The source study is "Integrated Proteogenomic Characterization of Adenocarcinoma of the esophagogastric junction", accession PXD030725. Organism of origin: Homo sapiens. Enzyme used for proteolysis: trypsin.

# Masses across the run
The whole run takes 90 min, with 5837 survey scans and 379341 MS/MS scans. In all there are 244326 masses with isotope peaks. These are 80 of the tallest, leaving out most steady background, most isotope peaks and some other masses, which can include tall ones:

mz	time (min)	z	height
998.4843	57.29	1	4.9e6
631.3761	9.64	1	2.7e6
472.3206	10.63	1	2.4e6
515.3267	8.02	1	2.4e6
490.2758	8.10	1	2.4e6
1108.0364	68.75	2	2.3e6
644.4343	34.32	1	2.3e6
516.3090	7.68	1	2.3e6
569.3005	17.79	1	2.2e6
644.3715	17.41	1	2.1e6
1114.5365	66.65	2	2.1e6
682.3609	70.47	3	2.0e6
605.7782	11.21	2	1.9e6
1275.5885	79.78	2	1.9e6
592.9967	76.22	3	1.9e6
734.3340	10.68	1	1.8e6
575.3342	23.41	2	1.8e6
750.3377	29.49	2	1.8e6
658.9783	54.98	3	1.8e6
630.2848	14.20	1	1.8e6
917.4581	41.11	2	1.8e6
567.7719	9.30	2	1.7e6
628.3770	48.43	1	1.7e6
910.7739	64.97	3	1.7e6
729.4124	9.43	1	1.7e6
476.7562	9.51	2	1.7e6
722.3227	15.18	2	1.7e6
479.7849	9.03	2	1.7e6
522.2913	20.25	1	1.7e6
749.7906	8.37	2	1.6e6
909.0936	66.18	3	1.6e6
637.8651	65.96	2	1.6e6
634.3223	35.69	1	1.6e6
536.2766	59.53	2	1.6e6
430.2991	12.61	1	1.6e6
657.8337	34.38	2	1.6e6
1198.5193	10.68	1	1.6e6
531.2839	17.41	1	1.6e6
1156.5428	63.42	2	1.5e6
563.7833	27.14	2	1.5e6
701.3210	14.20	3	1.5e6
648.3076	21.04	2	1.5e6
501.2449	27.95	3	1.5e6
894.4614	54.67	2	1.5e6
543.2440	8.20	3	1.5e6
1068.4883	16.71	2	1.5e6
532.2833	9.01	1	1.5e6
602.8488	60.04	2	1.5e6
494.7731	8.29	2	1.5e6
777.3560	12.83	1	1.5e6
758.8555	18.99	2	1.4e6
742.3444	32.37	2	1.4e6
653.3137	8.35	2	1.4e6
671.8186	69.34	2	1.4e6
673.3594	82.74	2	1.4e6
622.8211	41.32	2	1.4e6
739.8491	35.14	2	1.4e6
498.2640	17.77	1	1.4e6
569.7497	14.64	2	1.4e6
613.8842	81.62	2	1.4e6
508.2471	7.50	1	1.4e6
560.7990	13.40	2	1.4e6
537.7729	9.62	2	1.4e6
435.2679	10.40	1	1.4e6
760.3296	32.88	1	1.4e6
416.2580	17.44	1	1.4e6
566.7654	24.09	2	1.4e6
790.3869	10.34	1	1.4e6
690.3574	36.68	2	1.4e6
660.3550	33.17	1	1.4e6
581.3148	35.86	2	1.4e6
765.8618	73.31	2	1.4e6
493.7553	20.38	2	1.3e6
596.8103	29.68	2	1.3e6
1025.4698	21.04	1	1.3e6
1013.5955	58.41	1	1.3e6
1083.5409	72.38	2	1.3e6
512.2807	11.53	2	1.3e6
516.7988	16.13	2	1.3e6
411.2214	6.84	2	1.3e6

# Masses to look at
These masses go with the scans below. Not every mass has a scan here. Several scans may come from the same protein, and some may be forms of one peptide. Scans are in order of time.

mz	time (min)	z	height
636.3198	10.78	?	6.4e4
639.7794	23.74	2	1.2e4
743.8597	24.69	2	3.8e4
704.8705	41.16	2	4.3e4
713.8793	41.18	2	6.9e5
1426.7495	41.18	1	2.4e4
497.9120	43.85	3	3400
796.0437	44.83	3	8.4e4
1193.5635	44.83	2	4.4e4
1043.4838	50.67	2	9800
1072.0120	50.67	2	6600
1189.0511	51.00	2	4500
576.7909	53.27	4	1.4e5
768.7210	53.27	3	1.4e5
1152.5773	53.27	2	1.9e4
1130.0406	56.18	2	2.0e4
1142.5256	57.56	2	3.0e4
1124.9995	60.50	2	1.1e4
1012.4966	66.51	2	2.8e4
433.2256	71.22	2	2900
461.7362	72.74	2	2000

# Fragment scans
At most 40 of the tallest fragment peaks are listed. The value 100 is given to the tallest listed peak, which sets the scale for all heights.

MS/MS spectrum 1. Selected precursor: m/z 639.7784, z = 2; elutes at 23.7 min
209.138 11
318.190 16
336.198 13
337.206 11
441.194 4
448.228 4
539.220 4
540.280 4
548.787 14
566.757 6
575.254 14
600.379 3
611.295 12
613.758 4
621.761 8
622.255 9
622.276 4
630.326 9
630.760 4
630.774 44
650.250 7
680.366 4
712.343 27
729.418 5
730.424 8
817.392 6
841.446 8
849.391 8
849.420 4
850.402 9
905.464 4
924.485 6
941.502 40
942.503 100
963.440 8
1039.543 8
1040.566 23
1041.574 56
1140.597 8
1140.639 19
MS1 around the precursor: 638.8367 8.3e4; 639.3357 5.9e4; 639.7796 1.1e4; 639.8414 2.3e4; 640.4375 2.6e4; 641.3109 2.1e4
First choice: EGENHTYC[+57.0215]IR 99%
Explained peaks: 448.228 [y3], 575.254 [y9²⁺], 611.295 [y4], 630.774 [p-H2O²⁺], 650.250 [b6-H2O], 712.343 [y5], 849.391 [y6], 963.440 [y7]

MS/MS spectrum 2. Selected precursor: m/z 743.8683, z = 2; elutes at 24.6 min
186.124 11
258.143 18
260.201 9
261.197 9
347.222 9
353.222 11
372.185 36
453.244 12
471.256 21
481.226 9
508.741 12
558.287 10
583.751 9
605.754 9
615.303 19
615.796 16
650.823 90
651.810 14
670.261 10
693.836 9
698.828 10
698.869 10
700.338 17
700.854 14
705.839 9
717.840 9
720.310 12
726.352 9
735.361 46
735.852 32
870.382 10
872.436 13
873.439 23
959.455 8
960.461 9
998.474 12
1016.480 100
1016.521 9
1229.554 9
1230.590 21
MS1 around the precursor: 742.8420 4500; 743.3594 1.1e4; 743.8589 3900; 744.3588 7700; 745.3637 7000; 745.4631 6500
First choice: SVANVGSHC[+57.0215]DLSLK 99%
Explained peaks: 258.143 [b3], 260.201 [y2], 347.222 [y3], 372.185 [b4], 453.244 [b5-H2O], 471.256 [b5], 508.741 [y9²⁺], 558.287 [y10²⁺], 605.754 [b12-NH3²⁺], 615.303 [b7], 650.823 [y12²⁺], 700.338 [y13²⁺], 735.361 [y6], 872.436 [y7], 959.455 [y8], 960.461 [y8 13C], 998.474 [y9-H2O], 1016.480 [y9]

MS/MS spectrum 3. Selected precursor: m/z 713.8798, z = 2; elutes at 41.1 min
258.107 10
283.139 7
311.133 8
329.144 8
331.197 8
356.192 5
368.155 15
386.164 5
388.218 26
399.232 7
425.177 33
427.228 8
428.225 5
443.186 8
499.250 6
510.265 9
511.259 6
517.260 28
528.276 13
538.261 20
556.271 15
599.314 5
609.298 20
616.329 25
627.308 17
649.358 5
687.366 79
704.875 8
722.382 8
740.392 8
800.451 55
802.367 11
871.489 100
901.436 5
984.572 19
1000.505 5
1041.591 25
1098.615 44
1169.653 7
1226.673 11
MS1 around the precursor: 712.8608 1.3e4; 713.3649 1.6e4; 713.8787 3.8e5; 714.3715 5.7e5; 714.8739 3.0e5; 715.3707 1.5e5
First choice: EAGAGGLAIAVEGPSK 99%
Explained peaks: 258.107 [b3], 311.133 [b4-H2O], 329.144 [b4], 331.197 [y3], 368.155 [b5-H2O], 386.164 [b5], 388.218 [y4], 425.177 [b6-H2O], 443.186 [b6], 499.250 [y5-H2O], 517.260 [y5], 528.276 [a7], 538.261 [b7-H2O], 556.271 [b7], 599.314 [a8], 609.298 [b8-H2O], 616.329 [y6], 627.308 [b8], 649.358 [y15²⁺], 687.366 [y7], 704.875 [p-H2O²⁺], 722.382 [b9-H2O], 740.392 [b9], 800.451 [y8], 871.489 [y9], 984.572 [y10], 1041.591 [y11], 1098.615 [y12], 1169.653 [y13], 1226.673 [y14]

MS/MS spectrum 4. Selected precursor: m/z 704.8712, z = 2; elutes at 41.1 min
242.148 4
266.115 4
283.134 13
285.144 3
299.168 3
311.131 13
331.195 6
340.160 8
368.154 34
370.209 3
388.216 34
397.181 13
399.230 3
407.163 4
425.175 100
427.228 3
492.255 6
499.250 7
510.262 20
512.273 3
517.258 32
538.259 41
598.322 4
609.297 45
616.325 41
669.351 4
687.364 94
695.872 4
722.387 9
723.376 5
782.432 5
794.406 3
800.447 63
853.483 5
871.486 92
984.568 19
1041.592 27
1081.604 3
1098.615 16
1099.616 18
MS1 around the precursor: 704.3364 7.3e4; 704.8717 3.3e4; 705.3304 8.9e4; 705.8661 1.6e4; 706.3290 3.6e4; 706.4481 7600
Compared with scan 3, the neutral mass is about 18.02 Da lighter. The peaks in common include that scan's y5, y6, y7, y8, y9, y10, y11 and y12. Shifted by that mass: scan 3's b4 to 311.131, b5 to 368.154, b6 to 425.175, b7 to 538.259, b8 to 609.297.
First choice: [-18.0106]-EAGAGGLAIAVEGPSK 75%
Explained peaks: 242.148 [int. GLA], 299.168 [int. AGGL], 311.131 [b4], 331.195 [y3], 340.160 [a5], 368.154 [b5], 370.209 [y4-H2O], 388.216 [y4], 397.181 [a6], 407.163 [b6-H2O], 425.175 [b6], 499.250 [y5-H2O], 510.262 [a7], 517.258 [y5], 538.259 [b7], 598.322 [y6-H2O], 609.297 [b8], 616.325 [y6], 669.351 [y7-H2O], 687.364 [y7], 695.872 [p-H2O²⁺], 722.387 [b9], 782.432 [y8-H2O], 800.447 [y8], 853.483 [y9-H2O], 871.486 [y9], 984.568 [y10], 1041.592 [y11], 1098.615 [y12], 1099.616 [y12 13C]

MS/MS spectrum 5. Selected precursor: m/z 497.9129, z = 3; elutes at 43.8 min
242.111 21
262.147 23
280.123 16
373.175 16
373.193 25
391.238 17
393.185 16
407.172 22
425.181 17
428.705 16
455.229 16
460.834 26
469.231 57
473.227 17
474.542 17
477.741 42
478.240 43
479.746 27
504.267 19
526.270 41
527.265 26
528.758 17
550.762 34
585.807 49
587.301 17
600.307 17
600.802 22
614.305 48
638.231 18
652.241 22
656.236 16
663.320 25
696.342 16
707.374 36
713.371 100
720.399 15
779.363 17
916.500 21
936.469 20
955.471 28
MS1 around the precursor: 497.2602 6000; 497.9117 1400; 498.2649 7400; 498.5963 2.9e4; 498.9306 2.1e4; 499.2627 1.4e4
First choice: YKGQHVPGSPFQF 70%
Explained peaks: 242.111 [int. PGS], 469.231 [b9-NH3²⁺], 477.741 [b9²⁺], 478.240 [b9²⁺ 13C], 526.270 [b10²⁺], 600.802 [y11²⁺], 614.305 [b5], 696.342 [b6-NH3], 713.371 [b6], 779.363 [y7], 936.469 [b9-H2O]

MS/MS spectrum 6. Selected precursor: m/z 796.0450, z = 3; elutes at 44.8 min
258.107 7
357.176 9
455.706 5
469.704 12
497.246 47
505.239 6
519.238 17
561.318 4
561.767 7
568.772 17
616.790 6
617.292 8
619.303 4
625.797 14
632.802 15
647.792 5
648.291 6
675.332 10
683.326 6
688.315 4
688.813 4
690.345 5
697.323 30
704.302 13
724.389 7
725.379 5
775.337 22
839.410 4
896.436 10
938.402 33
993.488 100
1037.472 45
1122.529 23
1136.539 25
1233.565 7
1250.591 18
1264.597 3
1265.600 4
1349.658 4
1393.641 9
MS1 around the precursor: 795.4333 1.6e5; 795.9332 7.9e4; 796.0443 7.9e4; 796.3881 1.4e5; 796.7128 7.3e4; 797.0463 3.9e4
First choice: KDGSC[+57.0215]GVAYVVQEPGDYEVSVK 99%
Explained peaks: 258.107 [int. QE], 357.176 [int. VQE], 469.704 [b9²⁺], 497.246 [y9²⁺], 519.238 [b10²⁺], 561.318 [y5], 561.767 [y10²⁺], 568.772 [b11²⁺], 616.790 [y11-H2O²⁺], 617.292 [y11-H2O²⁺ 13C], 625.797 [y11²⁺], 632.802 [b12²⁺], 675.332 [y12²⁺], 688.315 [b13-H2O²⁺], 688.813 [b13-NH3²⁺], 697.323 [b13²⁺], 704.302 [b7], 724.389 [y6], 775.337 [b8], 839.410 [y7], 896.436 [y8], 938.402 [b9], 993.488 [y9], 1037.472 [b10], 1122.529 [y10], 1136.539 [b11], 1233.565 [y11-NH3], 1250.591 [y11], 1264.597 [b12], 1265.600 [b12 13C], 1349.658 [y12], 1393.641 [b13]

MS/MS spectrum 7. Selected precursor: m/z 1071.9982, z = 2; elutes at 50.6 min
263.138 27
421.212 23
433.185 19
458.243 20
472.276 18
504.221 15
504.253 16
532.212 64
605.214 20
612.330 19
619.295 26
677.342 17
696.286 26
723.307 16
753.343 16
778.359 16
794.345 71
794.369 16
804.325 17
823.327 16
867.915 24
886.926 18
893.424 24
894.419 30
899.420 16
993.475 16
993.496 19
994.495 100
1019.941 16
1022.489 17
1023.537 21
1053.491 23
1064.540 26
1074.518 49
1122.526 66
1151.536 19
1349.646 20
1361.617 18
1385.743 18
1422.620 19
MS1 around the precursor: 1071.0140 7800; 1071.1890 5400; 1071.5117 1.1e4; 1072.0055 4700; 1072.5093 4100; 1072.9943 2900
First choice: GSC[+57.0215]GVAYVVQEPGDYEVSVK 45%
Explained peaks: 504.221 [a6], 532.212 [b6], 794.345 [b8], 893.424 [b9], 993.496 [y9], 1122.526 [y10], 1349.646 [y12]

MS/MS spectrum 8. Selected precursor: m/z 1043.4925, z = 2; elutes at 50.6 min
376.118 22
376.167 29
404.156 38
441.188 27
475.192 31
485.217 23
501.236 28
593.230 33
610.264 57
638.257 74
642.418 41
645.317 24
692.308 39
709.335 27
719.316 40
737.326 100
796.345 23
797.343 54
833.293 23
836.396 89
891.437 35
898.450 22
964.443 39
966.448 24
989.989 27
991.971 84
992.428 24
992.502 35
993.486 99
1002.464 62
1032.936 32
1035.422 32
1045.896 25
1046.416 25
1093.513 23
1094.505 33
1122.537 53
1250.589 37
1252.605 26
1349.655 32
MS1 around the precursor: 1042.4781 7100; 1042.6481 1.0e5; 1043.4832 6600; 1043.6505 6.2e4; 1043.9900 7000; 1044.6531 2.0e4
Relative to scan 6, the neutral mass is about 300.14 Da lighter. Recurring here: scan 6's y9, y10, y11 and y12. Moved by the same mass: that scan's b7 to 404.156 (b4 here), b8 to 475.192 (b5 here), b9 to 638.257 (b6 here), b10 to 737.326 (b7 here), b11 to 836.396 (b8 here).
First choice: SC[+57.0215]GVAYVVQEPGDYEVSVK 90%
Explained peaks: 404.156 [b4], 475.192 [b5], 610.264 [a6], 638.257 [b6], 709.335 [a7], 719.316 [b7-H2O], 737.326 [b7], 836.396 [b8], 891.437 [y16²⁺], 964.443 [b9], 993.486 [y9], 1093.513 [b10], 1122.537 [y10], 1250.589 [y11], 1349.655 [y12]

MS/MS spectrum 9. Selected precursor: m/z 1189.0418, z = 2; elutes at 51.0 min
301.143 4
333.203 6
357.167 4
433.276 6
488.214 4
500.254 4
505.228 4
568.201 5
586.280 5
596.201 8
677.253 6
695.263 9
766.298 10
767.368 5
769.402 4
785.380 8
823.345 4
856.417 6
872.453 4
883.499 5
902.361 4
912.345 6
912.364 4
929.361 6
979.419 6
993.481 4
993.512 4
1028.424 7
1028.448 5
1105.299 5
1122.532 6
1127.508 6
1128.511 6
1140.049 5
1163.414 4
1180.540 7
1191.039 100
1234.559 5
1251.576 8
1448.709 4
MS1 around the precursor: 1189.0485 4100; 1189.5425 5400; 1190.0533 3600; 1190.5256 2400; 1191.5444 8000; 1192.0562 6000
First choice: KDGSC[+47.9847]GVAYVVQEPGDYEVSVK 30%
Explained peaks: 301.143 [b3], 568.201 [a6], 596.201 [b6], 677.253 [b7-H2O], 695.263 [b7], 766.298 [b8], 912.345 [b9-NH3], 929.361 [b9], 993.481 [y9], 1028.424 [b10], 1122.532 [y10], 1127.508 [b11], 1128.511 [b11 13C], 1180.540 [p-NH3²⁺], 1448.709 [y13]

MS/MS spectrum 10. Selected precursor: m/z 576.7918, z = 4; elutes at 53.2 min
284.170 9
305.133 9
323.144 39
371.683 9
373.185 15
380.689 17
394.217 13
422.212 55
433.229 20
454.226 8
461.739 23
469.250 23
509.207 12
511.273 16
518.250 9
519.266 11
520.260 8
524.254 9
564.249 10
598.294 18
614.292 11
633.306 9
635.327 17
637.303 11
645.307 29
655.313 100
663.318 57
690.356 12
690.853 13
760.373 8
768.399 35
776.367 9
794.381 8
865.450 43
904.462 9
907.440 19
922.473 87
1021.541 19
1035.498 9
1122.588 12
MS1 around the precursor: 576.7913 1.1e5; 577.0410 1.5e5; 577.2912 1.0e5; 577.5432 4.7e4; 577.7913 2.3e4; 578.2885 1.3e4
First choice: GQHVPGSPFQFTVGPLGEGGAHK 99%
Explained peaks: 284.170 [y2], 305.133 [b3-H2O], 323.144 [b3], 371.683 [b8-H2O²⁺], 373.185 [int. PFQ], 380.689 [b8²⁺], 394.217 [y4-H2O], 422.212 [b4], 433.229 [y9²⁺], 454.226 [b9²⁺], 461.739 [y10²⁺], 469.250 [y5], 511.273 [y11²⁺], 518.250 [b10²⁺], 519.266 [b5], 598.294 [y6], 614.292 [int. PGSPFQ], 633.306 [b12-H2O²⁺], 635.327 [y13²⁺], 637.303 [y7-H2O], 645.307 [b7-H2O], 655.313 [y7], 663.318 [b7], 690.356 [y14-H2O²⁺], 690.853 [y14-NH3²⁺], 760.373 [b8], 768.399 [y8], 865.450 [y9], 904.462 [y10-H2O], 907.440 [b9], 922.473 [y10], 1021.541 [y11], 1035.498 [b10], 1122.588 [y12]

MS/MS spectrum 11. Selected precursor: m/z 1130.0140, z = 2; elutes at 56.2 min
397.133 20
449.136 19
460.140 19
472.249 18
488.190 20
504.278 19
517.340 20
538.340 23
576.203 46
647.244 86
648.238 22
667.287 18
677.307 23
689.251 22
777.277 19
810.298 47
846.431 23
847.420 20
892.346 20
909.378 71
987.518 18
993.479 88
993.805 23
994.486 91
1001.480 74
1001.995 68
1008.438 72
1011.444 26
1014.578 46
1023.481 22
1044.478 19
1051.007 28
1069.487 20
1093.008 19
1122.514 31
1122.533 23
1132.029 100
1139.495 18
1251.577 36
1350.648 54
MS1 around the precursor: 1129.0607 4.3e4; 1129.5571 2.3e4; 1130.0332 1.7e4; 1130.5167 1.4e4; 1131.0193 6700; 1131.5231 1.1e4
First choice: DGSC[+57.0215]GVAYVVQ[+0.9840]EPGDYEVSVK 85%
Explained peaks: 576.203 [b6], 647.244 [b7], 810.298 [b8], 909.378 [b9], 993.479 [y9], 994.486 [y9 13C], 1008.438 [b10], 1122.533 [y10], 1251.577 [y11], 1350.648 [y12]

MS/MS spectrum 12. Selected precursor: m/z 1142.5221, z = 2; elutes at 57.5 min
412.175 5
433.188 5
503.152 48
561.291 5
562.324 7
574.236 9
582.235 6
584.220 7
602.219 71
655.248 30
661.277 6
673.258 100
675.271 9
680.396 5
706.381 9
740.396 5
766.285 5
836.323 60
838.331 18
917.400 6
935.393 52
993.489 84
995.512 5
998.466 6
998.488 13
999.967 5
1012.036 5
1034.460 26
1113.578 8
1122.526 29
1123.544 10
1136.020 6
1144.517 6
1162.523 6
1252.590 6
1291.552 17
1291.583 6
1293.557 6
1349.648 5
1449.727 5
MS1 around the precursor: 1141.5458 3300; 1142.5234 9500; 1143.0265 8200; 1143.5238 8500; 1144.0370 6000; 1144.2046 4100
First choice: [+26.0157]-DGSC[+57.0215]GVAYVVQEPGDYEVSVK 40%
Explained peaks: 503.152 [b5], 584.220 [b6-H2O], 602.219 [b6], 655.248 [b7-H2O], 661.277 [int. PGDYEV], 673.258 [b7], 706.381 [y6-H2O], 836.323 [b8], 935.393 [b9], 993.489 [y9], 999.967 [y18²⁺], 1034.460 [b10], 1122.526 [y10], 1144.517 [b11-H2O], 1162.523 [b11], 1291.552 [b12], 1349.648 [y12]

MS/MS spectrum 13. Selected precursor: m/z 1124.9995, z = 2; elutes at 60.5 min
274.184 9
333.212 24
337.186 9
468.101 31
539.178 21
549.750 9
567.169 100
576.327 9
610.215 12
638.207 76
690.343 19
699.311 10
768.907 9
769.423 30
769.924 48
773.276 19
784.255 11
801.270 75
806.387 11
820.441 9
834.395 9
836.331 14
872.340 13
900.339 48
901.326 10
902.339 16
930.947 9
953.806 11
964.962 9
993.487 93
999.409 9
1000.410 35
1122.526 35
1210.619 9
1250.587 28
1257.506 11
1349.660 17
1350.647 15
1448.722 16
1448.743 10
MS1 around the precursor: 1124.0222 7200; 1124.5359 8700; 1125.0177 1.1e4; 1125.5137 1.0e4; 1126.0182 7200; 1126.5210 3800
First choice: DGSC[+47.9847]GVAYVVQEPGDYEVSVK 35%
Explained peaks: 333.212 [y3], 468.101 [b5], 539.178 [a6], 567.169 [b6], 610.215 [a7], 638.207 [b7], 773.276 [a8], 801.270 [b8], 806.387 [y14²⁺], 872.340 [a9], 900.339 [b9], 993.487 [y9], 999.409 [b10], 1122.526 [y10], 1250.587 [y11], 1349.660 [y12], 1448.722 [y13]

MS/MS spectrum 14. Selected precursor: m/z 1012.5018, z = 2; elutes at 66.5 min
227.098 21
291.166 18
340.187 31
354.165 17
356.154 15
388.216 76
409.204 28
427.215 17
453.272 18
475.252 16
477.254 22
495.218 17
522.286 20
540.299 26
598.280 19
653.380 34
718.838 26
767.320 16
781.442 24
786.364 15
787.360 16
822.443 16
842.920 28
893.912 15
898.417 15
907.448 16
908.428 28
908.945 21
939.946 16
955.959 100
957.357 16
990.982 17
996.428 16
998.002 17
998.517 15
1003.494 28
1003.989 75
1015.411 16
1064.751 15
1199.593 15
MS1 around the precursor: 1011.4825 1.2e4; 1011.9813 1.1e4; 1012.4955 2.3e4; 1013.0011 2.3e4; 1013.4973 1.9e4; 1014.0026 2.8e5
First choice: no confident match

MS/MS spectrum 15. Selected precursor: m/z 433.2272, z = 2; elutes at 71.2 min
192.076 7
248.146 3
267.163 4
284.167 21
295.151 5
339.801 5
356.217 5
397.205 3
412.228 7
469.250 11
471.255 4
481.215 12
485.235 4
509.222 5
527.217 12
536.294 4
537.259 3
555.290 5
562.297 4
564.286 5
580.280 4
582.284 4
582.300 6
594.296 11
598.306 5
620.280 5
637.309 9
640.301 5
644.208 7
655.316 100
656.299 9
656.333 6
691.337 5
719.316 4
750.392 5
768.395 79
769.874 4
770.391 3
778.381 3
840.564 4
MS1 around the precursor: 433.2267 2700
Relative to scan 10, the neutral mass is about 1438.70 Da lighter. Recurring here: scan 10's y2, y5, y7 and y8.
First choice: PLGEGGAHK 99%
Explained peaks: 284.167 [y2], 397.205 [b4], 412.228 [y4], 469.250 [y5], 580.280 [y6-H2O], 582.284 [b7], 655.316 [y7], 750.392 [y8-H2O], 768.395 [y8]

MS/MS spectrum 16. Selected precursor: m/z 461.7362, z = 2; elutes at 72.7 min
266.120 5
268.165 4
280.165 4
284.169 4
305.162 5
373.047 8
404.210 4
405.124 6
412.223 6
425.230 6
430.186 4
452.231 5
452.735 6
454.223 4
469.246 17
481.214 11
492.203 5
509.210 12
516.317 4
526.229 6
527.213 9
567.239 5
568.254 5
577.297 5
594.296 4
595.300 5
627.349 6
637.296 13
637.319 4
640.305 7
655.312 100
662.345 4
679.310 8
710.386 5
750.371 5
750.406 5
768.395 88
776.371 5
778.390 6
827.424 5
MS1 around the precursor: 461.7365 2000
Relative to scan 15, the neutral mass is about 57.02 Da heavier. Recurring here: scan 15's y2, y4, y5, y7 and y8. Moved by the same mass: that scan's b4 to 454.223 (b5 here).
First choice: GPLGEGGAHK 99%
Explained peaks: 268.165 [b3], 284.169 [y2], 412.223 [y4], 452.231 [y5-NH3], 452.735 [p-H2O²⁺], 454.223 [b5], 469.246 [y5], 637.296 [y7-H2O], 655.312 [y7], 750.371 [y8-H2O], 768.395 [y8], 776.371 [b9]

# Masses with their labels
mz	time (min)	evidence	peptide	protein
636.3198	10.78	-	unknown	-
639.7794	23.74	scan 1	EGENHTYC[+57.0215]IR	FLNA
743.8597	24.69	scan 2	SVANVGSHC[+57.0215]DLSLK	FLNA
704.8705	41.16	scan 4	[-18.0106]-EAGAGGLAIAVEGPSK (uncertain)	FLNA, if the peptide is right
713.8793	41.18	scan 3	EAGAGGLAIAVEGPSK	FLNA
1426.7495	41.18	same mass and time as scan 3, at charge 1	EAGAGGLAIAVEGPSK	FLNA
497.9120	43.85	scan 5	YKGQHVPGSPFQF (uncertain)	FLNA, if the peptide is right
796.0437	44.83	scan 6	KDGSC[+57.0215]GVAYVVQEPGDYEVSVK	FLNA
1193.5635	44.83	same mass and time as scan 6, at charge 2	KDGSC[+57.0215]GVAYVVQEPGDYEVSVK	FLNA
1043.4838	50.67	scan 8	SC[+57.0215]GVAYVVQEPGDYEVSVK	FLNA
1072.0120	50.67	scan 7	GSC[+57.0215]GVAYVVQEPGDYEVSVK (only a guess)	FLNA, if the peptide is right
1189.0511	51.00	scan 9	KDGSC[+47.9847]GVAYVVQEPGDYEVSVK (only a guess)	FLNA, if the peptide is right
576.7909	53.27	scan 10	GQHVPGSPFQFTVGPLGEGGAHK	FLNA (or a close relative)
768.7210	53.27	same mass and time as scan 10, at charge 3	GQHVPGSPFQFTVGPLGEGGAHK	FLNA (or a close relative)
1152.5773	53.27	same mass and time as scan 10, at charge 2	GQHVPGSPFQFTVGPLGEGGAHK	FLNA (or a close relative)
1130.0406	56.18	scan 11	DGSC[+57.0215]GVAYVVQ[+0.9840]EPGDYEVSVK	FLNA
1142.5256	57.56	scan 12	[+26.0157]-DGSC[+57.0215]GVAYVVQEPGDYEVSVK (only a guess)	FLNA, if the peptide is right
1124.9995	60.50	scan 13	DGSC[+47.9847]GVAYVVQEPGDYEVSVK (only a guess)	FLNA, if the peptide is right
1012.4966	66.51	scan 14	unknown	-
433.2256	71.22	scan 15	PLGEGGAHK	FLNA (or a close relative)
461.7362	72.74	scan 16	GPLGEGGAHK	FLNA (or a close relative)

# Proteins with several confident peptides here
- Scans 1, 2, 3, 6, 8, 10, 11, 15 and 16: 9 peptides of Filamin-A (FLNA, P21333). These scans cover residues 2152-2165, 2192-2201, 2218-2240, 2265-2280 and 2289-2310 of its 2647 residues. 3 of the peptides could also come from a close relative. Scans 4, 5, 7, 9, 12 and 13 may belong here too.